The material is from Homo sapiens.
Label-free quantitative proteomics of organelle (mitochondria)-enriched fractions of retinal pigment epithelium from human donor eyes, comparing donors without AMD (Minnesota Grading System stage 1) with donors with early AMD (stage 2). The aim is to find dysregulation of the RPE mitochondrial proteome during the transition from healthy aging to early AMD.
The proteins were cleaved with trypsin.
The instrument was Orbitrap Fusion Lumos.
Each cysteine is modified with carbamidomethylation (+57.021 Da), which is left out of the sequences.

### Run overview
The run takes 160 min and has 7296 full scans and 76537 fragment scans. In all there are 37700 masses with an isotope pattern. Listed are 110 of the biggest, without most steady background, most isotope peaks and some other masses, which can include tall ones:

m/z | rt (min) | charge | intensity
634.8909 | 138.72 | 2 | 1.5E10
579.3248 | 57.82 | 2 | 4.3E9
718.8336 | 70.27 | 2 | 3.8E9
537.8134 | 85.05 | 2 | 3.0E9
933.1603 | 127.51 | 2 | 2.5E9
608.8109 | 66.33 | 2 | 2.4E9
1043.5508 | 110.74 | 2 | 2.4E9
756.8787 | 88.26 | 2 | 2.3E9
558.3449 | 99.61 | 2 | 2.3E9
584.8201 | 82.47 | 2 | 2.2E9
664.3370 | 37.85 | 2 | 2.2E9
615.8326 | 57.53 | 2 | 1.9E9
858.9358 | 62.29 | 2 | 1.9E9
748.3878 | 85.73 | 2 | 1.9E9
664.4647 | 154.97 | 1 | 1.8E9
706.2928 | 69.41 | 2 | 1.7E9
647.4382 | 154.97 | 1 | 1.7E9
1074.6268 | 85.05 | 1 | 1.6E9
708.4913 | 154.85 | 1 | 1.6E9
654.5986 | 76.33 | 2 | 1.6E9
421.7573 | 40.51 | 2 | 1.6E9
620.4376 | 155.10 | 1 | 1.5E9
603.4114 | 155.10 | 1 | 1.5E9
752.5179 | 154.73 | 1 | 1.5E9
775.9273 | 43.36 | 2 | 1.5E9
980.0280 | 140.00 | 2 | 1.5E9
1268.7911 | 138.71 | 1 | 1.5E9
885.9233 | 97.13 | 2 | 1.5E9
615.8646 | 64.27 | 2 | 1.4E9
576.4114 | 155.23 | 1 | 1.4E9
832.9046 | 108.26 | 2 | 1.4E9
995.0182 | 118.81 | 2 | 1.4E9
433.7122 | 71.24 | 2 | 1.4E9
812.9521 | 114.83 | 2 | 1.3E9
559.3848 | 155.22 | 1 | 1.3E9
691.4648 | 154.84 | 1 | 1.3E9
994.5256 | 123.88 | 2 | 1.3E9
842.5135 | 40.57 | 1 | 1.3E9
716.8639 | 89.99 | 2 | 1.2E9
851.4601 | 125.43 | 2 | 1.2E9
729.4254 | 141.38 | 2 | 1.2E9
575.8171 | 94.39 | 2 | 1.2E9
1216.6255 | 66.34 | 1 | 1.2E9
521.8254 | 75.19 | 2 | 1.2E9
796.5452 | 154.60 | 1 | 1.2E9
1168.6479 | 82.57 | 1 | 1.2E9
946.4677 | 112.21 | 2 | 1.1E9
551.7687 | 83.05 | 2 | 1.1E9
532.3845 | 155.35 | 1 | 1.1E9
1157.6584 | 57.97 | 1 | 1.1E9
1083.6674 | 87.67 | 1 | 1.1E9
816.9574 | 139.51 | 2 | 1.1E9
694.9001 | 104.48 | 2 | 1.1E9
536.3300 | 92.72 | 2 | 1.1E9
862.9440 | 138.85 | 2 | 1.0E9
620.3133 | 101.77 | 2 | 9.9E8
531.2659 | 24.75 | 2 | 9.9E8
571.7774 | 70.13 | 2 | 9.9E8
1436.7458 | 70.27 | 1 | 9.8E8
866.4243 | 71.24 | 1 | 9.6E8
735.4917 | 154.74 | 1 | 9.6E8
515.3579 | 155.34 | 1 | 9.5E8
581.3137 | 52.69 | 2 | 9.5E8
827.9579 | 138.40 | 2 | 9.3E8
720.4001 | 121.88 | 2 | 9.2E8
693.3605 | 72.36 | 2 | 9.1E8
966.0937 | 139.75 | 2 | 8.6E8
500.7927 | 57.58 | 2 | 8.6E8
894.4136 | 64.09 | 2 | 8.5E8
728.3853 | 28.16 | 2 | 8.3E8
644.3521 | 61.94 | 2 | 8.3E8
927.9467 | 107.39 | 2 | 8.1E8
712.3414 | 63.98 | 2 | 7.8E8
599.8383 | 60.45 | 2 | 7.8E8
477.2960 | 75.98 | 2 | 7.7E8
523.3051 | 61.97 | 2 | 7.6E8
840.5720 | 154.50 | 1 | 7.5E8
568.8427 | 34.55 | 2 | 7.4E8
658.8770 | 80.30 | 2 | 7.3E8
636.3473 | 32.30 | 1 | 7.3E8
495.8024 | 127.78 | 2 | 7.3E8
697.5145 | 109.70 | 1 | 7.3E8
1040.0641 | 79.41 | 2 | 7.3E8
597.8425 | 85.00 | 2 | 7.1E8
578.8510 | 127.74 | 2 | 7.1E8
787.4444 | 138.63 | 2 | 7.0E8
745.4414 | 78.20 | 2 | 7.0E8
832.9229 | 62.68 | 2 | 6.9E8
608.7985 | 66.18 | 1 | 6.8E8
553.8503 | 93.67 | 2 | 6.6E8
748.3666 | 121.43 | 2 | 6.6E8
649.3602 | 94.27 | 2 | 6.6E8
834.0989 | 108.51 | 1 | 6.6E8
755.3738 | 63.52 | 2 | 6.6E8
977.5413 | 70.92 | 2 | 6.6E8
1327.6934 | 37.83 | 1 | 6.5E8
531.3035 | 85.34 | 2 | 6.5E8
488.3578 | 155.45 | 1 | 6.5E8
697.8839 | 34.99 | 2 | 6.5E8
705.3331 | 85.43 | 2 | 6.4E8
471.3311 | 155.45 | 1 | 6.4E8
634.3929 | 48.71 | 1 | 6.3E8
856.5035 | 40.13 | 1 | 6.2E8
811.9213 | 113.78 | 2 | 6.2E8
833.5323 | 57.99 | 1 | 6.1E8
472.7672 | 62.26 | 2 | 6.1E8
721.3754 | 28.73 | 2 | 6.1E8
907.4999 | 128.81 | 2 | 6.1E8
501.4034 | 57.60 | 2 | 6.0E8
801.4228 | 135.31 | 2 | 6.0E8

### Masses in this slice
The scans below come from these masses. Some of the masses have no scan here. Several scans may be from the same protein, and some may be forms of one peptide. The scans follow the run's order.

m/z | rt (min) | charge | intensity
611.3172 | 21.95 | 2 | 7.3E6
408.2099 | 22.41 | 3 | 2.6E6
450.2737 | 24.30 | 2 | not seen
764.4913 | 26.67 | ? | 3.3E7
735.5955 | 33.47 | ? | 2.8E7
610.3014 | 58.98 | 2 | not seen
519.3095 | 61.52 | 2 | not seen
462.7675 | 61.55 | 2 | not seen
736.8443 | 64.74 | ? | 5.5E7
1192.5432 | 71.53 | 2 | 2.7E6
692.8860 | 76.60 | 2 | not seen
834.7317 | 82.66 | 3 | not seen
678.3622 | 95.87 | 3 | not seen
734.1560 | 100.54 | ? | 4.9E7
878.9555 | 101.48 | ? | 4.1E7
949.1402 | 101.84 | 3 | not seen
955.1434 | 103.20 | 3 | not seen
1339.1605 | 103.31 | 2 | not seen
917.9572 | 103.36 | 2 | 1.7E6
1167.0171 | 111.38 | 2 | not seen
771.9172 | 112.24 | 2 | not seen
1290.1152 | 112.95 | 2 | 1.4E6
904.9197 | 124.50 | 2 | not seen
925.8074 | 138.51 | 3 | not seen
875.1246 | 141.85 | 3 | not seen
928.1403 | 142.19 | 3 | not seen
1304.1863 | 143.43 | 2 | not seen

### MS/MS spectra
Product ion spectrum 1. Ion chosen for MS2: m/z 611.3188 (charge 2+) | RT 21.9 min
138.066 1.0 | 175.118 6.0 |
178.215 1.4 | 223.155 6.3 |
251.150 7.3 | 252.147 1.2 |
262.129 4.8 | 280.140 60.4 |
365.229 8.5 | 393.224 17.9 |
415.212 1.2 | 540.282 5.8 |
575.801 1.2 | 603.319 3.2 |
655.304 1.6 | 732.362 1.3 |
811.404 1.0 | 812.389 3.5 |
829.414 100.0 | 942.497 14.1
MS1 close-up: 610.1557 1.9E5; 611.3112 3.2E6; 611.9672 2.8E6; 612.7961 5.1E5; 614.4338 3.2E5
Interpretation: AAHIPENAKDR
Estimated confidence: confident, 99%
Source protein: Retinol-binding protein 3 (RBP3, P10745)
Peak annotations:
* 175.118 = y1 +R
* 603.319 = y5
* 732.362 = y6 +E
* 829.414 = y7 +P
* 415.212 = y7(2+)
* 942.497 = y8 +I
* 540.282 = y9(2+) +H
* 575.801 = y10(2+) +A
* 280.140 = b3 +AAH
* 393.224 = b4 +I
* 811.404 = y7-18
* 812.389 = y7-17
* 262.129 = b3-18
* 252.147 = a3
* 365.229 = a4
* 223.155 = HI-28 internal
* 251.150 = HI internal
* 655.304 = PENAKD internal

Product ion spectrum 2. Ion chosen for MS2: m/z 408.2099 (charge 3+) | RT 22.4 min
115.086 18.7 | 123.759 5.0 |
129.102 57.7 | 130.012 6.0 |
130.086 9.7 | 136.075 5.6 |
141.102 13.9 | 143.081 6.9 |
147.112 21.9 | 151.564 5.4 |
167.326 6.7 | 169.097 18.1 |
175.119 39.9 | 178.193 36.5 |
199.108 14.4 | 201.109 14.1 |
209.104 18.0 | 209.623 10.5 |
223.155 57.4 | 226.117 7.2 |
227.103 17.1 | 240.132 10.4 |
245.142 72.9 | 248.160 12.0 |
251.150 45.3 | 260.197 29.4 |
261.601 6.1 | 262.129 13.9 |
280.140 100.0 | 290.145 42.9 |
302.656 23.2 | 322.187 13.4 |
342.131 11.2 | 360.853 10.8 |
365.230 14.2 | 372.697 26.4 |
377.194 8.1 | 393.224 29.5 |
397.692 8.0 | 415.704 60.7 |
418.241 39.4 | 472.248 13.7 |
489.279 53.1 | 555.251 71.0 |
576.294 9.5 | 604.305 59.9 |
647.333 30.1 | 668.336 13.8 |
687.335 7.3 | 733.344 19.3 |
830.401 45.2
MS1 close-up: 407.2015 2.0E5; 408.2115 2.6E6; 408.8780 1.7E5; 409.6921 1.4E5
Relative to scan 1, the neutral mass is about 0.98 Da heavier. The peaks in common include scan 1's b3, b4 and y1. Moved by the same mass, divided by the ion's charge: that scan's y5 to 604.305, y6 to 733.344, y7 to 830.401, y7(2+) to 415.704, y10(2+) to 576.294.
Interpretation: AAHIPEN[Deamidated]AKDR
Estimated confidence: confident, 99%
Source protein: Retinol-binding protein 3 (RBP3, P10745)
Peak annotations:
* 175.119 = y1 +R
* 290.145 = y2 +D
* 418.241 = y3 +K
* 209.623 = y3(2+)
* 489.279 = y4 +A
* 245.142 = y4(2+)
* 604.305 = y5 +N[Deamidated]
* 302.656 = y5(2+)
* 733.344 = y6 +E
* 830.401 = y7 +P
* 415.704 = y7(2+)
* 472.248 = y8(2+) +I
* 360.853 = y9(3+) +H
* 576.294 = y10(2+) +A
* 143.081 = b2 +AA
* 280.140 = b3 +H
* 393.224 = b4 +I
* 201.109 = y3-17(2+)
* 262.129 = b3-18
* 115.086 = a2
* 365.230 = a4
* 199.108 = PE-28 internal
* 209.104 = AH internal
* 223.155 = HI-28 internal
* 227.103 = PE internal
* 251.150 = HI internal
* 322.187 = AHI internal
* 342.131 = PEN[Deamidated] internal

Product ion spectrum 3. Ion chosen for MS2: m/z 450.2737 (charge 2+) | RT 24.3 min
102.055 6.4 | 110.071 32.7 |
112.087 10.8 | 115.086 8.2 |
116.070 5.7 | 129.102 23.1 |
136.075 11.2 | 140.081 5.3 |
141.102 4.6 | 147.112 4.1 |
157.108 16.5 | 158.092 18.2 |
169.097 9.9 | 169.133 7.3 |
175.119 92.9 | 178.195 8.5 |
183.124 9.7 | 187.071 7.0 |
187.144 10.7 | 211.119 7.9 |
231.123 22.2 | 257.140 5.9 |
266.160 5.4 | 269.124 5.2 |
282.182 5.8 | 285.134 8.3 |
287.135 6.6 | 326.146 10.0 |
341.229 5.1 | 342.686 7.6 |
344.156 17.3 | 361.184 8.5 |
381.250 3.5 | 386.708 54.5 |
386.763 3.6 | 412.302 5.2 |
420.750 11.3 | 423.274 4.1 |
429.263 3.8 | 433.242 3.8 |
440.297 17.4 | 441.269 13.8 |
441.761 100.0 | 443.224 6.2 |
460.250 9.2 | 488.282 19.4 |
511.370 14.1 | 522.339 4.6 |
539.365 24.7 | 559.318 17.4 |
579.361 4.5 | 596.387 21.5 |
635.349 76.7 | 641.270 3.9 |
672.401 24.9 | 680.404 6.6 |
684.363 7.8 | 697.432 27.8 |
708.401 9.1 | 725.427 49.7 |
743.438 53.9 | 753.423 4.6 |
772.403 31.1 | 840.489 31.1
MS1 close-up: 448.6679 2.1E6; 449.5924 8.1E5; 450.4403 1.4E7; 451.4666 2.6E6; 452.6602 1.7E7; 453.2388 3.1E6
Interpretation: RAIVVGER
Estimated confidence: confident, 99%
Source protein: Retinol-binding protein 3 (RBP3, P10745)
Peak annotations:
* 175.119 = y1 +R
* 361.184 = y3 +GE
* 460.250 = y4 +V
* 559.318 = y5 +V
* 672.401 = y6 +I
* 743.438 = y7 +A
* 341.229 = b3 +RAI
* 440.297 = b4 +V
* 539.365 = b5 +V
* 596.387 = b6 +G
* 725.427 = b7 +E
* 157.108 = y1-18
* 158.092 = y1-17
* 287.135 = y2-17
* 344.156 = y3-17
* 443.224 = y4-17
* 211.119 = b2-17
* 423.274 = b4-17
* 522.339 = b5-17
* 579.361 = b6-17
* 708.401 = b7-17
* 412.302 = a4
* 511.370 = a5
* 697.432 = a7
* 441.269 = p-18(2+)
* 441.761 = p-17(2+)
* 187.071 = GE internal
* 102.055 = E immonium
* 112.087 = R-17 immonium

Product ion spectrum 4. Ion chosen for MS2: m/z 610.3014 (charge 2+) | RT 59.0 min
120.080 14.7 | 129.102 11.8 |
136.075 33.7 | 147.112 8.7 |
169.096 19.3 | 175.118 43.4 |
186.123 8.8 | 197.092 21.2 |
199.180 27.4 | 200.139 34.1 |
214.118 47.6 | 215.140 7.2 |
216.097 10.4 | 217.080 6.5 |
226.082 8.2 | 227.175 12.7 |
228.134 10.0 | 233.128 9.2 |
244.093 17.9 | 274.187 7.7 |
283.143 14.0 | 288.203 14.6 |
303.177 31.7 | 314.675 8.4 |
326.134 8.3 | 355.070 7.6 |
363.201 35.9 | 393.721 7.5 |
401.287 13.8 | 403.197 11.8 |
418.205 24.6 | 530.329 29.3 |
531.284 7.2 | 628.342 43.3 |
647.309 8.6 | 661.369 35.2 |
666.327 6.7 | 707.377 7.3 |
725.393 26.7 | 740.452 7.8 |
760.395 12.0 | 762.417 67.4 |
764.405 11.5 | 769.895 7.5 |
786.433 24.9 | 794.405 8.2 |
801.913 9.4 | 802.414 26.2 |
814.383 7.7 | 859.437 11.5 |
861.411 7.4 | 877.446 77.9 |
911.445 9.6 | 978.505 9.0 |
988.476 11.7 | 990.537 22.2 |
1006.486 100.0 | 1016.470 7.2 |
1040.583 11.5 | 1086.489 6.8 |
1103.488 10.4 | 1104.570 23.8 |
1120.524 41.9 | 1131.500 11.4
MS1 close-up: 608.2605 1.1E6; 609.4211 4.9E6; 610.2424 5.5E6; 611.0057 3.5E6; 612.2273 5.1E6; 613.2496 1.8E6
Interpretation: VNEDTMELLR
Estimated confidence: tentative, 50%
Competing matches: VNEDTMELIR, tentative, 50%
These differ only by I and L, which have the same mass.
Source protein: Long-chain fatty acid transport protein 1 (SLC27A1, Q6PCB7) (or a close relative)
Peak annotations, taking the likeliest candidate:
* 175.118 = y1 +R
* 288.203 = y2 +L
* 401.287 = y3 +L
* 530.329 = y4 +E
* 661.369 = y5 +M
* 762.417 = y6 +T
* 877.446 = y7 +D
* 1006.486 = y8 +E
* 1120.524 = y9 +N
* 214.118 = b2 +VN
* 859.437 = y7-18
* 988.476 = y8-18
* 197.092 = b2-17
* 326.134 = b3-17
* 186.123 = a2
* 199.180 = LL-28 internal
* 216.097 = NE-28 internal
* 217.080 = DT internal
* 226.082 = NE-18 internal
* 227.175 = LL internal
* 244.093 = NE internal

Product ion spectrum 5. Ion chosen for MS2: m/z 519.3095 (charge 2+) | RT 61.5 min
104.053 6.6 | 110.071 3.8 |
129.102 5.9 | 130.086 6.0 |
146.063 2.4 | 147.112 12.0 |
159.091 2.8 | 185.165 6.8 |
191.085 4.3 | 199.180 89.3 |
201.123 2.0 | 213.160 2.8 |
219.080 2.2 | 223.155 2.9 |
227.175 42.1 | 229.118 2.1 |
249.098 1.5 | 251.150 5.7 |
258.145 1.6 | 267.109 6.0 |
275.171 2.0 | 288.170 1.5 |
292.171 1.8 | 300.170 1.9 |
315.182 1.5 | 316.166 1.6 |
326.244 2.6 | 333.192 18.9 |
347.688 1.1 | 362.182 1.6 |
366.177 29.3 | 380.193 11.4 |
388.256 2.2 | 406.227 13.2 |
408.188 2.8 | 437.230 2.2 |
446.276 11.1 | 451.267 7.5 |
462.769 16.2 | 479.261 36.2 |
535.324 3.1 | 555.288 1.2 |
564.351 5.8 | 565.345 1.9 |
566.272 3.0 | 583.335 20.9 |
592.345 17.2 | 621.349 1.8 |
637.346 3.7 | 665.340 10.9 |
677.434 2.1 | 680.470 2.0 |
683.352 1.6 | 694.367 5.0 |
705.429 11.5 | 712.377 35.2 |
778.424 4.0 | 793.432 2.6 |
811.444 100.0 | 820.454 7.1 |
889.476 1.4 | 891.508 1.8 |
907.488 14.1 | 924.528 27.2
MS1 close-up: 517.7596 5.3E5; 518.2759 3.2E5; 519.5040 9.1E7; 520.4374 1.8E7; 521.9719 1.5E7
Interpretation: LLVEHIWK
Estimated confidence: confident, 99%
Source protein: Retinol-binding protein 3 (RBP3, P10745)
Peak annotations:
* 147.112 = y1 +K
* 333.192 = y2 +W
* 446.276 = y3 +I
* 583.335 = y4 +H
* 292.171 = y4(2+)
* 712.377 = y5 +E
* 811.444 = y6 +V
* 406.227 = y6(2+)
* 924.528 = y7 +L
* 462.769 = y7(2+)
* 227.175 = b2 +LL
* 326.244 = b3 +V
* 592.345 = b5 +EH
* 705.429 = b6 +I
* 891.508 = b7 +W
* 129.102 = y1-18
* 130.086 = y1-17
* 315.182 = y2-18
* 316.166 = y2-17
* 694.367 = y5-18
* 347.688 = y5-18(2+)
* 793.432 = y6-18
* 199.180 = a2
* 564.351 = a5
* 677.434 = a6
* 185.165 = LV-28 internal
* 201.123 = VE-28 internal
* 213.160 = LV internal
* 223.155 = HI-28 internal
* 229.118 = VE internal
* 249.098 = EH-18 internal
* 251.150 = HI internal
* 267.109 = EH internal
* 300.170 = IW internal
* 362.182 = EHI-18 internal
* 366.177 = VEH internal
* 380.193 = EHI internal
* 437.230 = HIW internal
* 479.261 = LVEH internal
* 566.272 = EHIW internal
* 110.071 = H immonium
* 159.091 = W immonium

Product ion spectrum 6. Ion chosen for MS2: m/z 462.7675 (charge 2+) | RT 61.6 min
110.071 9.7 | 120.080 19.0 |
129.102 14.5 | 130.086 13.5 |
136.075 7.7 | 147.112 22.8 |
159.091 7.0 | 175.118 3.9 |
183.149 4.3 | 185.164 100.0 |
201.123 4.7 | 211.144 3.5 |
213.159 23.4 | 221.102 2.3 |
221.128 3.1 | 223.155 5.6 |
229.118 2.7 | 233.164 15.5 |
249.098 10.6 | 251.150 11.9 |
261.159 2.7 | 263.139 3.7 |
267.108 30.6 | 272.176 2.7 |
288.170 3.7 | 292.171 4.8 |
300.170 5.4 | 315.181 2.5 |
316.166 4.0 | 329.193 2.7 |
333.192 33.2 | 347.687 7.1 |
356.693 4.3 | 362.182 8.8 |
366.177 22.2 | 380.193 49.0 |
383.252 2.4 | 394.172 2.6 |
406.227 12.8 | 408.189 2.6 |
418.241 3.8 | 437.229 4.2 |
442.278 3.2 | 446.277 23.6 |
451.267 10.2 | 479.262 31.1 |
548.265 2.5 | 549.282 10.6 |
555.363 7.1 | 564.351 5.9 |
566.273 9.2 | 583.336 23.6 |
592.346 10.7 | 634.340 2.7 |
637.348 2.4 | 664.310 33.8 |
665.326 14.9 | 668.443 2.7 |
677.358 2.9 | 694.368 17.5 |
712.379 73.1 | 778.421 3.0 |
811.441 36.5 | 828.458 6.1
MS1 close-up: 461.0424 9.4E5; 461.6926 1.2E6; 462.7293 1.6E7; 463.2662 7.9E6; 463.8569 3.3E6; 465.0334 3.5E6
Compared with scan 5, the neutral mass is about 113.08 Da lighter. The peaks in common include scan 5's y1, y2, y3, y4, y4(2+), y5, y6 and y6(2+). Moved by the same mass: that scan's b3 to 213.159 (b2 here), b5 to 479.262 (b4 here), b6 to 592.346 (b5 here), b7 to 778.421 (b6 here).
Interpretation: LVEHIWK
Estimated confidence: confident, 99%
Source protein: Retinol-binding protein 3 (RBP3, P10745)
Peak annotations:
* 147.112 = y1 +K
* 333.192 = y2 +W
* 446.277 = y3 +I
* 583.336 = y4 +H
* 292.171 = y4(2+)
* 712.379 = y5 +E
* 356.693 = y5(2+)
* 811.441 = y6 +V
* 406.227 = y6(2+)
* 213.159 = b2 +LV
* 479.262 = b4 +EH
* 592.346 = b5 +I
* 778.421 = b6 +W
* 129.102 = y1-18
* 130.086 = y1-17
* 315.181 = y2-18
* 316.166 = y2-17
* 694.368 = y5-18
* 347.687 = y5-18(2+)
* 185.164 = a2
* 451.267 = a4
* 564.351 = a5
* 201.123 = VE-28 internal
* 223.155 = HI-28 internal
* 229.118 = VE internal
* 249.098 = EH-18 internal
* 251.150 = HI internal
* 267.108 = EH internal
* 272.176 = IW-28 internal
* 300.170 = IW internal
* 362.182 = EHI-18 internal
* 366.177 = VEH internal
* 380.193 = EHI internal
* 437.229 = HIW internal
* 566.273 = EHIW internal
* 110.071 = H immonium
* 159.091 = W immonium

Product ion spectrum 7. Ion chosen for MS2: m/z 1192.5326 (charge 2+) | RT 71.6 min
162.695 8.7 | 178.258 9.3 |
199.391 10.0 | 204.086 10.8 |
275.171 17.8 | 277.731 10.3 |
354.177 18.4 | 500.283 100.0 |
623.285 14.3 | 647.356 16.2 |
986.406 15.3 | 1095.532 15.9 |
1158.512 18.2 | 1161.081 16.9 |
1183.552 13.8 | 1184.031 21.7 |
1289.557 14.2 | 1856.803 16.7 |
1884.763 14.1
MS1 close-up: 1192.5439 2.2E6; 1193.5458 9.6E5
Interpretation: TQAGGAHSFETAMMESTFPQQK
Estimated confidence: fairly confident, 90%
Source protein: Ventricular zone-expressed PH domain-containing protein homolog 1 (VEPH1, Q14D04)
Peak annotations:
* 275.171 = y2 +QK
* 500.283 = y4 +PQ
* 647.356 = y5 +F
* 1095.532 = y9
* 623.285 = b7
* 1158.512 = b12
* 1289.557 = b13 +M
* 1884.763 = b18
* 1856.803 = a18
* 1183.552 = p-18(2+)
* 1184.031 = p-17(2+)
* 354.177 = PQQ internal

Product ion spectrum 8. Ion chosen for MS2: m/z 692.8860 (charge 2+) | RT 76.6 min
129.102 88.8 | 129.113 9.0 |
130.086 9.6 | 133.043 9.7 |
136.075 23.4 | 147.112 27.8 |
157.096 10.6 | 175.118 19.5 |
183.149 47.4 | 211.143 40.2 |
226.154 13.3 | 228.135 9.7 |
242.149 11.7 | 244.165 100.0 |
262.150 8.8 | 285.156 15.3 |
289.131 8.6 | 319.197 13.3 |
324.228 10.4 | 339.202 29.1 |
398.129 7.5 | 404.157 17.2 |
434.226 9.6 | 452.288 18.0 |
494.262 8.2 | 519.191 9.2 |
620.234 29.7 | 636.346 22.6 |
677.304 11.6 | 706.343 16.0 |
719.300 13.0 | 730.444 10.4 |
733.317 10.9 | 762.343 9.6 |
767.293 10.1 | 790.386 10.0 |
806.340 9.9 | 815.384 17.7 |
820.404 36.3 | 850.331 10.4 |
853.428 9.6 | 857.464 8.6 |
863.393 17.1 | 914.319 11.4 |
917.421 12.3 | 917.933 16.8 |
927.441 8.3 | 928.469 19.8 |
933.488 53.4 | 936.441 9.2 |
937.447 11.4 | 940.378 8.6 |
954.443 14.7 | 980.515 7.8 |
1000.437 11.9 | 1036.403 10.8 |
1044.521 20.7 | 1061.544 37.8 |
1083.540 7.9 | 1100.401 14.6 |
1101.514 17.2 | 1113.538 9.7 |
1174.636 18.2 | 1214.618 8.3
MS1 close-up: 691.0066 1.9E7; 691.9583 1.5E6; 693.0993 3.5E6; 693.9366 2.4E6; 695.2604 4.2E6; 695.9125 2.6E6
Interpretation: LPIQLESAVDTAK
Estimated confidence: confident, 99%
Source protein: Muscarinic acetylcholine receptor M3 (CHRM3, P20309)
Peak annotations:
* 147.112 = y1 +K
* 319.197 = y3 +TA
* 434.226 = y4 +D
* 820.404 = y8
* 933.488 = y9 +L
* 1061.544 = y10 +Q
* 1174.636 = y11 +I
* 636.346 = y12(2+) +P
* 211.143 = b2 +LP
* 324.228 = b3 +I
* 452.288 = b4 +Q
* 129.102 = y1-18
* 130.086 = y1-17
* 1044.521 = y10-17
* 183.149 = a2
* 339.202 = PIQ internal

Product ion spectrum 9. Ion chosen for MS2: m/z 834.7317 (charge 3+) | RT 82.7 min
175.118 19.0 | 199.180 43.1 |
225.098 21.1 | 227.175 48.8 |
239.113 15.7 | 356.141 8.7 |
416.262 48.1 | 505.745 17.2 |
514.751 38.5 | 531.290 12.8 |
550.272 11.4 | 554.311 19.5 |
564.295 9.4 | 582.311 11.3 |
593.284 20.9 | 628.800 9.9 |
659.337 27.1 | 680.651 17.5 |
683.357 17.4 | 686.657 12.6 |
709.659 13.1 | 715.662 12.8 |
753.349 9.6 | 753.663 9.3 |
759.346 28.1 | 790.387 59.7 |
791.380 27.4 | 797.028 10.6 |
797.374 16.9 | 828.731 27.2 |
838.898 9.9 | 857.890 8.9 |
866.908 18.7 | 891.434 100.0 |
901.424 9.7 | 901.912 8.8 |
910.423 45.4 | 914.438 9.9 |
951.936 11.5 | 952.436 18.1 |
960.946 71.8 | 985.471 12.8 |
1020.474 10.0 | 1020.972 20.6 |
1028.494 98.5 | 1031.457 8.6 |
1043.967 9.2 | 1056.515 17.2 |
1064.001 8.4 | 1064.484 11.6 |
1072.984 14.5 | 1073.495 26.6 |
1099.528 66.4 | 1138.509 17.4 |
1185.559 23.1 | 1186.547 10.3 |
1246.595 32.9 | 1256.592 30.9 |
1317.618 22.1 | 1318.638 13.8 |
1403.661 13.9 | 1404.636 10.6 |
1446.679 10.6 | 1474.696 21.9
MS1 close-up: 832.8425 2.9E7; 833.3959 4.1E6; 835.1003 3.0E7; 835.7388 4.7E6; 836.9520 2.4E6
Interpretation: ILMSHTSGSAAEAFAHTMQDLQR
Estimated confidence: confident, 99%
Source protein: Retinol-binding protein 3 (RBP3, P10745)
Peak annotations:
* 175.118 = y1 +R
* 416.262 = y3 +LQ
* 531.290 = y4 +D
* 790.387 = y6 +MQ
* 891.434 = y7 +T
* 1028.494 = y8 +H
* 514.751 = y8(2+)
* 1099.528 = y9 +A
* 550.272 = y9(2+)
* 1246.595 = y10 +F
* 1446.679 = y12 +EA
* 866.908 = y16(2+)
* 910.423 = y17(2+) +S
* 960.946 = y18(2+) +T
* 1072.984 = y20(2+) +SH
* 715.662 = y20(3+)
* 1138.509 = y21(2+) +M
* 759.346 = y21(3+)
* 227.175 = b2 +IL
* 582.311 = b5 +MSH
* 683.357 = b6 +T
* 914.438 = b9 +SGS
* 985.471 = b10 +A
* 1056.515 = b11 +A
* 1185.559 = b12 +E
* 593.284 = b12(2+)
* 1256.592 = b13 +A
* 628.800 = b13(2+)
* 1403.661 = b14 +F
* 1474.696 = b15 +A
* 1043.967 = b20(2+)
* 505.745 = y8-18(2+)
* 857.890 = y16-18(2+)
* 901.424 = y17-18(2+)
* 901.912 = y17-17(2+)
* 951.936 = y18-18(2+)
* 952.436 = y18-17(2+)
* 1020.474 = y19-18(2+)
* 1020.972 = y19-17(2+)
* 1064.484 = y20-17(2+)
* 1186.547 = y22-17(2+)
* 564.295 = b5-18
* 797.374 = b16-18(2+)
* 199.180 = a2
* 554.311 = a5
* 828.731 = p-18(3+)
* 225.098 = SH internal
* 239.113 = HT internal
* 356.141 = MSH internal
* 1073.495 = y20(2+) 13C

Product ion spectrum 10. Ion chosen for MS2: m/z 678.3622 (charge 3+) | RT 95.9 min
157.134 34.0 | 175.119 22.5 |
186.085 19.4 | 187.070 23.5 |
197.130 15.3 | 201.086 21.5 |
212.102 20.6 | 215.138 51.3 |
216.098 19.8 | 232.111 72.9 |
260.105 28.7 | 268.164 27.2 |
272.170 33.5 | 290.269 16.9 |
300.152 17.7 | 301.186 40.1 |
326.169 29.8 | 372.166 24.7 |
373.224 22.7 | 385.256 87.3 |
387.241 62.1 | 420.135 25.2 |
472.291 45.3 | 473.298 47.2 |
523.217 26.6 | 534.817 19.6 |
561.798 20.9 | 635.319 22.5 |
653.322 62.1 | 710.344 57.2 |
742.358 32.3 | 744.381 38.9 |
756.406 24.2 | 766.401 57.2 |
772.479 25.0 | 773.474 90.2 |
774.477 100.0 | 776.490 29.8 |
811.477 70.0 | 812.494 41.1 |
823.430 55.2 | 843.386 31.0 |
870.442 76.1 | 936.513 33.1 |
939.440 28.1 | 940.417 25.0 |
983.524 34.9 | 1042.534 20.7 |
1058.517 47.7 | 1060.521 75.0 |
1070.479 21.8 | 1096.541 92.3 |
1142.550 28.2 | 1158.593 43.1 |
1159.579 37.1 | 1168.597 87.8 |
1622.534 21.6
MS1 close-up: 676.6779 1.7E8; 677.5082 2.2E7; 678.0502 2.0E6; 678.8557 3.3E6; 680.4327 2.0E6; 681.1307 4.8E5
Interpretation: QAGEPGLLVGQINQQDPLR
Estimated confidence: fairly confident, 90%
Source protein: Long-chain fatty acid transport protein 1 (SLC27A1, Q6PCB7)
Peak annotations:
* 175.119 = y1 +R
* 385.256 = y3 +PL
* 756.406 = y6 +QQD
* 870.442 = y7 +N
* 983.524 = y8 +I
* 1168.597 = y10 +GQ
* 653.322 = b7
* 766.401 = b8 +L
* 523.217 = b6-17
* 635.319 = b7-18
* 268.164 = PGL internal
* 326.169 = DPL internal

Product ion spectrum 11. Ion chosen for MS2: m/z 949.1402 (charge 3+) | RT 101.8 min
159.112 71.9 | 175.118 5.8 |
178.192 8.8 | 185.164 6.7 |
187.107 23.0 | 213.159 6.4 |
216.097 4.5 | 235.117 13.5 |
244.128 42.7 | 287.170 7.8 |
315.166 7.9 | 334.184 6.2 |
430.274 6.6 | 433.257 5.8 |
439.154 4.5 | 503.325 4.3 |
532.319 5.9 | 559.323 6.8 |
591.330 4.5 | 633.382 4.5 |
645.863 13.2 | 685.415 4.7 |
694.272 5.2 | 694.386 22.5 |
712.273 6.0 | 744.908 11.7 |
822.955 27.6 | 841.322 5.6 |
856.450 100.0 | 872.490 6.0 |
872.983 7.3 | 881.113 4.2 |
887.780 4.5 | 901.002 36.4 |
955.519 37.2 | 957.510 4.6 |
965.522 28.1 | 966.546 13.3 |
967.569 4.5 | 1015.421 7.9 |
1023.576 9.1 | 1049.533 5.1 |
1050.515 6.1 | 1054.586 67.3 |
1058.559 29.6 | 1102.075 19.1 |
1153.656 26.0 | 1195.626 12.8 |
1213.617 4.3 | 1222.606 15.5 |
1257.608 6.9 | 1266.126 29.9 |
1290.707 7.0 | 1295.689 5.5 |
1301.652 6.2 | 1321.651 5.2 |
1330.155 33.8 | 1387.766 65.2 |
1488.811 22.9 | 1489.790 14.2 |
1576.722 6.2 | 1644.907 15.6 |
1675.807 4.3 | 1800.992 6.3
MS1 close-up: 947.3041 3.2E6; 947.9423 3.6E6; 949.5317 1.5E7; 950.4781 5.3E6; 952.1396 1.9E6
Interpretation: SVGASD[Dehydrated]GSSWEGVGVTPHVVVPAEEALAR
Estimated confidence: leaning, 65%
Competing matches: SVGASDGS[Dehydrated]SWEGVGVTPHVVVPAEEALAR, doubtful, 20%
The doubt is over which residue is modified.
Source protein: Retinol-binding protein 3 (RBP3, P10745)
Peak annotations, taking the likeliest candidate:
* 175.118 = y1 +R
* 430.274 = y4 +ALA
* 559.323 = y5 +E
* 856.450 = y8 +PAE
* 955.519 = y9 +V
* 1054.586 = y10 +V
* 1153.656 = y11 +V
* 1290.707 = y12 +H
* 645.863 = y12(2+)
* 1387.766 = y13 +P
* 694.386 = y13(2+)
* 1488.811 = y14 +T
* 744.908 = y14(2+)
* 1644.907 = y16 +GV
* 822.955 = y16(2+)
* 872.490 = y17(2+) +V
* 1800.992 = y18 +G
* 901.002 = y18(2+)
* 965.522 = y19(2+) +E
* 1058.559 = y20(2+) +W
* 1102.075 = y21(2+) +S
* 1222.606 = y24(2+) +D[Dehydrated]GS
* 1266.126 = y25(2+) +S
* 1301.652 = y26(2+) +A
* 1330.155 = y27(2+) +G
* 187.107 = b2 +SV
* 244.128 = b3 +G
* 315.166 = b4 +A
* 1257.608 = y25-17(2+)
* 1321.651 = y27-17(2+)
* 159.112 = a2
* 287.170 = a4
* 216.097 = GAS internal
* 235.117 = PH internal
* 334.184 = PHV internal
* 433.257 = PHVV internal
* 532.319 = PHVVV internal

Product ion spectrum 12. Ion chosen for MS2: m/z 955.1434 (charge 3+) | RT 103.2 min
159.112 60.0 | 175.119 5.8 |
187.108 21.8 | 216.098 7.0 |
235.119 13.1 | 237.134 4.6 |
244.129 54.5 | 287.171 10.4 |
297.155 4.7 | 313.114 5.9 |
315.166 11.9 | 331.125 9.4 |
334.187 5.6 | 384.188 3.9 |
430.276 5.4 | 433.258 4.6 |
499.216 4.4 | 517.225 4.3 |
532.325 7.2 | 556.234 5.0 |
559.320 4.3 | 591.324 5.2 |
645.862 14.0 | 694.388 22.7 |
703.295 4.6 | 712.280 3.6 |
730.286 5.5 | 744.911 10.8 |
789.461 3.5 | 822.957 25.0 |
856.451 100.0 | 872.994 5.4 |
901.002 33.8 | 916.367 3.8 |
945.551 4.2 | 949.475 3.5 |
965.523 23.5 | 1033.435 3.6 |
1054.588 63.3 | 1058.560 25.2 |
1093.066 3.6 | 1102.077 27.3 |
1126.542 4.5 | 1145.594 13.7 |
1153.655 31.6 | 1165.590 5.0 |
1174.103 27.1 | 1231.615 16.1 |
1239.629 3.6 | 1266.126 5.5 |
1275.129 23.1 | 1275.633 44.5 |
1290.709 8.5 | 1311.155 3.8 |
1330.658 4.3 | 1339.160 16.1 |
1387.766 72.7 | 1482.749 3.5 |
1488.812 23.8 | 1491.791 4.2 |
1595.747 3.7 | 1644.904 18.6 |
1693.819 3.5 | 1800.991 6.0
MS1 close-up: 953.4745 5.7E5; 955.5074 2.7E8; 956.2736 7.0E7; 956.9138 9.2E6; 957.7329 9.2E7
Interpretation: SVGASDGSSWEGVGVTPHVVVPAEEALAR
Estimated confidence: confident, 99%
Source protein: Retinol-binding protein 3 (RBP3, P10745)
Peak annotations:
* 175.119 = y1 +R
* 430.276 = y4 +ALA
* 559.320 = y5 +E
* 856.451 = y8 +PAE
* 1054.588 = y10 +VV
* 1153.655 = y11 +V
* 1290.709 = y12 +H
* 645.862 = y12(2+)
* 1387.766 = y13 +P
* 694.388 = y13(2+)
* 1488.812 = y14 +T
* 744.911 = y14(2+)
* 1644.904 = y16 +GV
* 822.957 = y16(2+)
* 1800.991 = y18 +GV
* 901.002 = y18(2+)
* 965.523 = y19(2+) +E
* 1058.560 = y20(2+) +W
* 1102.077 = y21(2+) +S
* 1145.594 = y22(2+) +S
* 1174.103 = y23(2+) +G
* 1231.615 = y24(2+) +D
* 1275.129 = y25(2+) +S
* 1339.160 = y27(2+) +GA
* 187.108 = b2 +SV
* 244.129 = b3 +G
* 315.166 = b4 +A
* 517.225 = b6 +SD
* 1093.066 = y21-18(2+)
* 1165.590 = y23-17(2+)
* 1266.126 = y25-18(2+)
* 1330.658 = y27-17(2+)
* 297.155 = b4-18
* 384.188 = b5-18
* 499.216 = b6-18
* 556.234 = b7-18
* 159.112 = a2
* 287.171 = a4
* 949.475 = p-17(3+)
* 216.098 = GAS internal
* 235.119 = PH internal
* 237.134 = HV internal
* 331.125 = GASD internal
* 334.187 = PHV internal
* 433.258 = PHVV internal
* 532.325 = PHVVV internal
* 1275.633 = y25(2+) 13C

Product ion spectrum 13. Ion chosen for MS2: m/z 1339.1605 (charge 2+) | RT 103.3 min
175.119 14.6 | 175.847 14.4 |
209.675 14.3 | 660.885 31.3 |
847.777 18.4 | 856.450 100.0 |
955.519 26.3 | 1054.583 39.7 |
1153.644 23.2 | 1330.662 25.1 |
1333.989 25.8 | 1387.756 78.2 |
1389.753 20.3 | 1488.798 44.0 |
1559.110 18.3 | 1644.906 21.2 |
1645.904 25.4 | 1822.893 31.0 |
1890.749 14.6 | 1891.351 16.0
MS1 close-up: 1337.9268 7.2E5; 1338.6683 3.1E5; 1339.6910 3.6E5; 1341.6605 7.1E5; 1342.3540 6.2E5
Against scan 12, this peptide measures about 186.10 Da lighter. The peaks in common include scan 12's y1, y8, y10, y11, y13, y14 and y16.
Interpretation: GASDGSSWEGVGVTPHVVVPAEEALAR
Estimated confidence: fairly confident, 90%
Source protein: Retinol-binding protein 3 (RBP3, P10745)
Peak annotations:
* 175.119 = y1 +R
* 856.450 = y8
* 955.519 = y9 +V
* 1054.583 = y10 +V
* 1153.644 = y11 +V
* 1387.756 = y13 +PH
* 1488.798 = y14 +T
* 1644.906 = y16 +GV
* 1330.662 = p-17(2+)
* 1645.904 = y16 13C

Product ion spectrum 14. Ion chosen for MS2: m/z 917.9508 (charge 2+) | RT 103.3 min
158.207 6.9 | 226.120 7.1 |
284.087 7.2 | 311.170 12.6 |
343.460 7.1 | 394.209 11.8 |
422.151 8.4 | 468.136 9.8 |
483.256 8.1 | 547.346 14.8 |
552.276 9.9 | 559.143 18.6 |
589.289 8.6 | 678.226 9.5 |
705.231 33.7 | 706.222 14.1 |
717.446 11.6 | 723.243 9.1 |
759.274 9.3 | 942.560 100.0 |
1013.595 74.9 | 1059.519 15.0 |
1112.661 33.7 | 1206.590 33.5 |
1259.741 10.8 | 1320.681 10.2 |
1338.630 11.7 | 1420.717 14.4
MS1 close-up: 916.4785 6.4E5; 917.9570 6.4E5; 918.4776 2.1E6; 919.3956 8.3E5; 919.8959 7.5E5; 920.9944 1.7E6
Interpretation: EGDCNFVAPQGISSIIK
Estimated confidence: fairly confident, 90%
Source protein: Renalase (RNLS, Q5VYX0)
Peak annotations:
* 547.346 = y5
* 717.446 = y7 +GI
* 942.560 = y9 +PQ
* 1013.595 = y10 +A
* 1112.661 = y11 +V
* 1259.741 = y12 +F
* 723.243 = b6
* 284.087 = b3-18
* 559.143 = b5-17
* 705.231 = b6-18
* 706.222 = b6-17
* 226.120 = PQ internal
* 422.151 = CNF internal
* 483.256 = PQGIS internal

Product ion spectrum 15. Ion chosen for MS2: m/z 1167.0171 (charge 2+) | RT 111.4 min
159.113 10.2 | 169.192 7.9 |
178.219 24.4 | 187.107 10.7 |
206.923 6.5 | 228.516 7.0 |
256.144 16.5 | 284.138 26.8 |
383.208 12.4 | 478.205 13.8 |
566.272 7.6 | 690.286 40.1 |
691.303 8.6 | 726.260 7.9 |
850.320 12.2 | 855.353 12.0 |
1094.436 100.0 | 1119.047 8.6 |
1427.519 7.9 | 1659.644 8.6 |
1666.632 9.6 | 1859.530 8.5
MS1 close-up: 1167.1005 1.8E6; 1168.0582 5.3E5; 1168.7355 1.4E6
Interpretation: SVVPWVNDQDVPFCPDCGNK
Estimated confidence: fairly confident, 90%
Source protein: Rabenosyn-5 (RBSN, Q9H1K0)
Peak annotations:
* 478.205 = y4
* 690.286 = y6 +PD
* 850.320 = y7 +C
* 1094.436 = y9 +PF
* 187.107 = b2 +SV
* 159.113 = a2
* 256.144 = PW-28 internal
* 284.138 = PW internal
* 383.208 = VPW internal

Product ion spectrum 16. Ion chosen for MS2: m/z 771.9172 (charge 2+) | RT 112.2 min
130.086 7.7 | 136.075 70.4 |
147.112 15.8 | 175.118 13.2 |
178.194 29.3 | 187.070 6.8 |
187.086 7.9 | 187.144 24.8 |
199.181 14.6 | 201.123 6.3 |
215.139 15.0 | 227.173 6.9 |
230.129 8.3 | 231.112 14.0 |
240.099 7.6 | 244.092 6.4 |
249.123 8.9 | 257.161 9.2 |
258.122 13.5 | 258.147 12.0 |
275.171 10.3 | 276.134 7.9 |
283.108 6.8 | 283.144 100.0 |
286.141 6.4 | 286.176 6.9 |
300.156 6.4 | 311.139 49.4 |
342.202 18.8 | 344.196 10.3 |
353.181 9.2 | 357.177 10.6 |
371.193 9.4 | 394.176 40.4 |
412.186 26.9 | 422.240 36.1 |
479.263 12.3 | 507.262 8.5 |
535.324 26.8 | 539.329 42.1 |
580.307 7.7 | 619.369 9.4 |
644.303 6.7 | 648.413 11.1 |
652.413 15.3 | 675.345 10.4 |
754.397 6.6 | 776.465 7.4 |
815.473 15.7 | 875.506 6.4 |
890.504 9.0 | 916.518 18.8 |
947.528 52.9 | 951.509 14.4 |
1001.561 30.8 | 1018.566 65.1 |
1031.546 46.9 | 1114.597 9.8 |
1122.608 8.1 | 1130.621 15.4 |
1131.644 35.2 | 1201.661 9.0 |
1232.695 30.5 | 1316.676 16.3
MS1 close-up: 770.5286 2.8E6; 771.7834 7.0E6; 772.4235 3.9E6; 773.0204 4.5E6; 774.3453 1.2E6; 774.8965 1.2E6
Interpretation: YFTLAGNQLLFQK
Estimated confidence: confident, 99%
Source protein: Ventricular zone-expressed PH domain-containing protein homolog 1 (VEPH1, Q14D04)
Peak annotations:
* 147.112 = y1 +K
* 275.171 = y2 +Q
* 422.240 = y3 +F
* 535.324 = y4 +L
* 776.465 = y6 +QL
* 890.504 = y7 +N
* 947.528 = y8 +G
* 1018.566 = y9 +A
* 1131.644 = y10 +L
* 1232.695 = y11 +T
* 311.139 = b2 +YF
* 412.186 = b3 +T
* 130.086 = y1-17
* 257.161 = y2-18
* 258.147 = y2-17
* 394.176 = b3-18
* 507.262 = b4-18
* 283.144 = a2
* 187.144 = TL-28 internal
* 199.181 = LL-28 internal
* 215.139 = TL internal
* 227.173 = LL internal
* 231.112 = FT-18 internal
* 249.123 = FT internal
* 276.134 = FQ internal
* 286.176 = TLA internal
* 136.075 = Y immonium

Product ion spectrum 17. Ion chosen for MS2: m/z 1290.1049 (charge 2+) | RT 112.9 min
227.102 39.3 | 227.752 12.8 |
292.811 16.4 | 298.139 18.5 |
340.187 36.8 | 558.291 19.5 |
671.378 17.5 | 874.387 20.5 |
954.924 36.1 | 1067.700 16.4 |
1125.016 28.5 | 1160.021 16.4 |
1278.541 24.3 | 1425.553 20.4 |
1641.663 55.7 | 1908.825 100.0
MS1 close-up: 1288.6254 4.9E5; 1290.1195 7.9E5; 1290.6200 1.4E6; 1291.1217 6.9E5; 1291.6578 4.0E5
Interpretation: FLAPELPAVSEFSTSETMGHSADR
Estimated confidence: fairly confident, 90%
Source protein: Trifunctional enzyme subunit beta, mitochondrial (HADHB, P55084)
Peak annotations:
* 874.387 = y8
* 1278.541 = y12
* 1641.663 = y15 +SEF
* 1908.825 = y18 +PAV
* 954.924 = y18(2+)
* 1160.021 = y22(2+)
* 558.291 = b5
* 671.378 = b6 +L
* 227.102 = PE internal
* 298.139 = APE internal
* 340.187 = PEL internal

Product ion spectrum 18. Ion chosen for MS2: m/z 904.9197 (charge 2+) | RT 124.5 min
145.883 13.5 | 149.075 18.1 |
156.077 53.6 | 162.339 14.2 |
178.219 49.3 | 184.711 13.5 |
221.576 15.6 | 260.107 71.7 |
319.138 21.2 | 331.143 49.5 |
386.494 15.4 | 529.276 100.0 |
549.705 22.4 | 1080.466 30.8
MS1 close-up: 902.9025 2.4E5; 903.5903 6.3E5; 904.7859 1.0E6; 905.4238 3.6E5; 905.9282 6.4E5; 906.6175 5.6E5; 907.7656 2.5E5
Interpretation: MQAADVLYDCLPLYH
Estimated confidence: fairly confident, 90%
Source protein: Long-chain fatty acid transport protein 1 (SLC27A1, Q6PCB7)
Peak annotations:
* 156.077 = y1 +H
* 319.138 = y2 +Y
* 529.276 = y4 +PL
* 260.107 = b2 +MQ
* 331.143 = b3 +A

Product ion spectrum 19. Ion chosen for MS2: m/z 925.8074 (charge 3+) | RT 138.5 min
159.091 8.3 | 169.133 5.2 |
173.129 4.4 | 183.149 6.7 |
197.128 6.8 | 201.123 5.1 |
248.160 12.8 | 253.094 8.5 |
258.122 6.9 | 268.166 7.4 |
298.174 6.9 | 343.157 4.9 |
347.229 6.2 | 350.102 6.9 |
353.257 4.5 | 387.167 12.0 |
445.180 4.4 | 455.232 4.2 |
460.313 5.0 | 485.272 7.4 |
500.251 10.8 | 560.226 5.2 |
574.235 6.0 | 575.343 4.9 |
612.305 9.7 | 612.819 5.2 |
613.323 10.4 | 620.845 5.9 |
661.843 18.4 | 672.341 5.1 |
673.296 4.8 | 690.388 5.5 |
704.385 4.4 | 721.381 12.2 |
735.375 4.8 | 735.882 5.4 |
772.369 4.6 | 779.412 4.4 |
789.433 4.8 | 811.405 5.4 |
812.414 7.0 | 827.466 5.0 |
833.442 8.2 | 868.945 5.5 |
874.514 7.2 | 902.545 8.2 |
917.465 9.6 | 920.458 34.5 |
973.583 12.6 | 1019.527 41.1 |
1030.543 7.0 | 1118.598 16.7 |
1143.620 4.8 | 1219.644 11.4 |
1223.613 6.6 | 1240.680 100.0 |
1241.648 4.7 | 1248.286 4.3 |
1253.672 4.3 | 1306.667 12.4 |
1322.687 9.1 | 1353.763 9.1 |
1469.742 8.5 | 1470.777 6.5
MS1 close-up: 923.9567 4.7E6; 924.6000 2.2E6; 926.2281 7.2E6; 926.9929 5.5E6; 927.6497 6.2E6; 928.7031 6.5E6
Interpretation: VPTLLQHLASM[Oxidation]DFSTVVSEEDLVTK
Estimated confidence: confident, 99%
Source protein: Retinol-binding protein 3 (RBP3, P10745)
Peak annotations:
* 248.160 = y2 +TK
* 347.229 = y3 +V
* 460.313 = y4 +L
* 575.343 = y5 +D
* 704.385 = y6 +E
* 920.458 = y8 +SE
* 1019.527 = y9 +V
* 1118.598 = y10 +V
* 1219.644 = y11 +T
* 1306.667 = y12 +S
* 197.128 = b2 +VP
* 298.174 = b3 +T
* 902.545 = b8
* 973.583 = b9 +A
* 1322.687 = b12 +SM[Oxidation]D
* 661.843 = b12(2+)
* 1469.742 = b13 +F
* 735.375 = b13(2+)
* 169.133 = a2
* 350.102 = SM[Oxidation]D internal
* 690.388 = PTLLQH internal
* 735.882 = b13(2+) 13C

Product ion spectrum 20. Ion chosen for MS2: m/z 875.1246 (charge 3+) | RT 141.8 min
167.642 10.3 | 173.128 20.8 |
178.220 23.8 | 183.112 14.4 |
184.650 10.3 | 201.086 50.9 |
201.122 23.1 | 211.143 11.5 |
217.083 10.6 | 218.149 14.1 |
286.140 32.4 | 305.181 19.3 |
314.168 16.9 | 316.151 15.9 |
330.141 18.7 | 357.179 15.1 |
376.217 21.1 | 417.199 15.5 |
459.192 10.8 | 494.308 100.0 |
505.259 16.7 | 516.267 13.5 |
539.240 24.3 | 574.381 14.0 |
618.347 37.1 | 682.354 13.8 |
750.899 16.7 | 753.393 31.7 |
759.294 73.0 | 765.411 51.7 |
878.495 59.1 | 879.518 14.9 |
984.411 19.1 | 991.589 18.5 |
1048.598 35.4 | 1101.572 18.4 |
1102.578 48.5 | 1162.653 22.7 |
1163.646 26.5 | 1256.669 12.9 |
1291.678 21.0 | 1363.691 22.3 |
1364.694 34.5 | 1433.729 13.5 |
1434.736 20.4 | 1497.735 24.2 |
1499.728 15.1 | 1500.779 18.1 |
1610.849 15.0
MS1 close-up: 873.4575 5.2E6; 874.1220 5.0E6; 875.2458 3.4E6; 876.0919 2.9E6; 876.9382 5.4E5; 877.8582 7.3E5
Interpretation: VTSEVALAEILGADLQM[Oxidation]LSGDPHLK
Estimated confidence: fairly confident, 90%
Source protein: Retinol-binding protein 3 (RBP3, P10745)
Peak annotations:
* 494.308 = y4
* 753.393 = y7 +SGD
* 1497.735 = y14
* 201.122 = b2 +VT
* 417.199 = b4 +SE
* 516.267 = b5 +V
* 1610.849 = b16
* 1433.729 = y14-64
* 183.112 = b2-18
* 173.128 = a2
* 316.151 = SEV internal
* 357.179 = DLQ internal
* 1434.736 = y14-64 13C

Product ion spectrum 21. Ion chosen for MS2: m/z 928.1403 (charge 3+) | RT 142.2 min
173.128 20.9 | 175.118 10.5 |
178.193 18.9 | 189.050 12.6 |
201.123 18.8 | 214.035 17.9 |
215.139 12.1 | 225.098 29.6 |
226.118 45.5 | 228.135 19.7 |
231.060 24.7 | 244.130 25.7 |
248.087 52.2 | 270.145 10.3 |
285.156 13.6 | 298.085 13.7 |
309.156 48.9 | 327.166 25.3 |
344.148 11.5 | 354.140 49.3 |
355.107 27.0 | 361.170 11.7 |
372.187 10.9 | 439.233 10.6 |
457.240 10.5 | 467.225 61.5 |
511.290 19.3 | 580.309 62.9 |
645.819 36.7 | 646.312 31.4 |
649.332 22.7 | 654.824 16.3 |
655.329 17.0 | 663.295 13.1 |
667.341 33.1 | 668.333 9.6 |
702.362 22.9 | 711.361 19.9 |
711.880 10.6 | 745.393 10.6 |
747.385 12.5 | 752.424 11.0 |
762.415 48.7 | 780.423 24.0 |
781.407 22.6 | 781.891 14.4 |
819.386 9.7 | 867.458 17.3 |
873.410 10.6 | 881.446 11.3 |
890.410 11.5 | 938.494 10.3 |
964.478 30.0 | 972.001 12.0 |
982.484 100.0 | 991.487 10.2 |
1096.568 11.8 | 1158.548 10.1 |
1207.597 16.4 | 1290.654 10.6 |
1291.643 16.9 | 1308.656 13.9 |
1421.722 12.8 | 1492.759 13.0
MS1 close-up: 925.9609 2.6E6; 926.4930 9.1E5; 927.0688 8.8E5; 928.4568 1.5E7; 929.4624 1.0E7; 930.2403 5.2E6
Interpretation: SHEILSISDPQTLASVLTAGVQSSLND
Estimated confidence: confident, 99%
Source protein: Retinol-binding protein 3 (RBP3, P10745)
Peak annotations:
* 248.087 = y2 +ND
* 361.170 = y3 +L
* 663.295 = y6 +QSS
* 819.386 = y8 +GV
* 890.410 = y9 +A
* 1290.654 = y13
* 225.098 = b2 +SH
* 354.140 = b3 +E
* 467.225 = b4 +I
* 580.309 = b5 +L
* 667.341 = b6 +S
* 780.423 = b7 +I
* 867.458 = b8 +S
* 982.484 = b9 +D
* 1207.597 = b11 +PQ
* 1308.656 = b12 +T
* 654.824 = b12(2+)
* 1421.722 = b13 +L
* 711.361 = b13(2+)
* 1492.759 = b14 +A
* 231.060 = y2-17
* 344.148 = y3-17
* 649.332 = b6-18
* 762.415 = b7-18
* 964.478 = b9-18
* 645.819 = b12-18(2+)
* 646.312 = b12-17(2+)
* 702.362 = b13-18(2+)
* 781.407 = b15-18(2+)
* 781.891 = b15-17(2+)
* 938.494 = b18-17(2+)
* 439.233 = a4
* 173.128 = LS-28 internal
* 201.123 = LS internal
* 215.139 = TL internal
* 226.118 = PQ internal
* 228.135 = VQ internal
* 285.156 = GVQ internal
* 309.156 = PQT-18 internal
* 327.166 = PQT internal
* 372.187 = GVQS internal
* 511.290 = PQTLA internal
* 655.329 = b12(2+) 13C

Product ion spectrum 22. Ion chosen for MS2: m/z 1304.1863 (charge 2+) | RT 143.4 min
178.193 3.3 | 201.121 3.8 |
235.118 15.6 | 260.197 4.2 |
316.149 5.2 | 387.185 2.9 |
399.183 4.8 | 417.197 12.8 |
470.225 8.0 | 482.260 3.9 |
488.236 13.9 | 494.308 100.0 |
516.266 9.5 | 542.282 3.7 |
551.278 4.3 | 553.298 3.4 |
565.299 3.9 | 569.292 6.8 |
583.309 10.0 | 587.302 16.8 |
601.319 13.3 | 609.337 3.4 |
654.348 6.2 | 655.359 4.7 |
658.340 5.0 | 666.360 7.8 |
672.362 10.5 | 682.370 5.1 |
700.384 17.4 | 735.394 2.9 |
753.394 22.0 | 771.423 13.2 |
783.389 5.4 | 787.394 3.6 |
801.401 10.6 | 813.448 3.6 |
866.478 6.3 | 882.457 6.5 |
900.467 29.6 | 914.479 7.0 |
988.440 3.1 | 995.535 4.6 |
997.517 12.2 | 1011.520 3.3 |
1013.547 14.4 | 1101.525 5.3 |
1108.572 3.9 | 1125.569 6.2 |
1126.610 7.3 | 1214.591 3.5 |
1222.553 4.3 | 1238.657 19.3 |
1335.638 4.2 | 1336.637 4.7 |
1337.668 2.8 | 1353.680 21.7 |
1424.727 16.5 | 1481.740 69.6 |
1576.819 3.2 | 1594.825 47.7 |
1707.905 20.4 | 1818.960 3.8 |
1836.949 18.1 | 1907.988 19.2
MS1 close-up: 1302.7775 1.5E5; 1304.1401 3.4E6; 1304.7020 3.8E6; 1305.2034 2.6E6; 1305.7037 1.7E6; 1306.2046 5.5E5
Against scan 20, this peptide measures about 15.99 Da lighter. Recurring here: scan 20's b2, b4, b5, y4 and y7. Moved by the same mass: that scan's y14 to 1481.740.
Interpretation: VTSEVALAEILGADLQMLSGDPHLK
Estimated confidence: confident, 99%
Source protein: Retinol-binding protein 3 (RBP3, P10745)
Peak annotations:
* 260.197 = y2 +LK
* 494.308 = y4 +PH
* 609.337 = y5 +D
* 666.360 = y6 +G
* 753.394 = y7 +S
* 866.478 = y8 +L
* 997.517 = y9 +M
* 1125.569 = y10 +Q
* 1238.657 = y11 +L
* 1353.680 = y12 +D
* 1424.727 = y13 +A
* 1481.740 = y14 +G
* 1594.825 = y15 +L
* 1707.905 = y16 +I
* 1836.949 = y17 +E
* 1907.988 = y18 +A
* 201.121 = b2 +VT
* 417.197 = b4 +SE
* 516.266 = b5 +V
* 587.302 = b6 +A
* 700.384 = b7 +L
* 771.423 = b8 +A
* 900.467 = b9 +E
* 1013.547 = b10 +I
* 1576.819 = y15-18
* 399.183 = b4-18
* 569.292 = b6-18
* 682.370 = b7-18
* 882.457 = b9-18
* 995.535 = b10-18
* 235.118 = PH internal
* 316.149 = SEV internal
* 387.185 = SEVA internal

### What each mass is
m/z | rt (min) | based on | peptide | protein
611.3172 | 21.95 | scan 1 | AAHIPENAKDR | RBP3
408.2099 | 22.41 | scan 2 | AAHIPEN[Deamidated]AKDR | RBP3
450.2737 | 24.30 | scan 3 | RAIVVGER | RBP3
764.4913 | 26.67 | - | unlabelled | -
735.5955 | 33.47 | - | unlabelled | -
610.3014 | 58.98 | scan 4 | VNEDTMELLR (I or L uncertain) | SLC27A1 (or a close relative)
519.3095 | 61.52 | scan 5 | LLVEHIWK | RBP3
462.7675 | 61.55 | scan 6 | LVEHIWK | RBP3
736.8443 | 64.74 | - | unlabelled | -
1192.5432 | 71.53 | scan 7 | TQAGGAHSFETAMMESTFPQQK | VEPH1
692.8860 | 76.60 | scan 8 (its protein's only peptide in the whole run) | LPIQLESAVDTAK | CHRM3 (rests on one peptide)
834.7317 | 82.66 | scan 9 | ILMSHTSGSAAEAFAHTMQDLQR | RBP3
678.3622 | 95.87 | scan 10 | QAGEPGLLVGQINQQDPLR | SLC27A1
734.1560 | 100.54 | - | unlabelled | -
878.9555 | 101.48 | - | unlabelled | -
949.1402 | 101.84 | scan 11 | SVGASD[Dehydrated]GSSWEGVGVTPHVVVPAEEALAR (site uncertain) | RBP3
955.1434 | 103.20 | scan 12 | SVGASDGSSWEGVGVTPHVVVPAEEALAR | RBP3
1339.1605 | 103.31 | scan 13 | GASDGSSWEGVGVTPHVVVPAEEALAR | RBP3
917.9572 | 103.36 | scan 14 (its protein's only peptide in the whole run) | EGDCNFVAPQGISSIIK | RNLS (rests on one peptide)
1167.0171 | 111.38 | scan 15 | SVVPWVNDQDVPFCPDCGNK | RBSN
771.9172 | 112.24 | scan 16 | YFTLAGNQLLFQK | VEPH1
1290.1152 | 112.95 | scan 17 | FLAPELPAVSEFSTSETMGHSADR | HADHB
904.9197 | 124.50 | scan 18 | MQAADVLYDCLPLYH | SLC27A1
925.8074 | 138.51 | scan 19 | VPTLLQHLASM[Oxidation]DFSTVVSEEDLVTK | RBP3
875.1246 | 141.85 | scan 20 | VTSEVALAEILGADLQM[Oxidation]LSGDPHLK | RBP3
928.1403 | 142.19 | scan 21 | SHEILSISDPQTLASVLTAGVQSSLND | RBP3
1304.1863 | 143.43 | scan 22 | VTSEVALAEILGADLQMLSGDPHLK | RBP3

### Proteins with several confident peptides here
- Scans 1, 2, 3, 5, 6, 9, 11, 12, 13, 19, 20, 21 and 22: 10 peptides of Retinol-binding protein 3 (RBP3, P10745). These scans cover residues 58-84, 251-258, 347-371, 842-864, 975-1010, 1062-1069 and 1197-1225 of its 1247 residues.
- Scans 4, 10 and 18: 3 peptides of Long-chain fatty acid transport protein 1 (SLC27A1, Q6PCB7). These scans cover residues 279-293, 424-433 and 443-461 of its 646 residues. 1 of the peptides could also come from a close relative.
- Scans 7 and 16: 2 peptides of Ventricular zone-expressed PH domain-containing protein homolog 1 (VEPH1, Q14D04). These scans cover residues 649-670 and 740-752 of its 833 residues.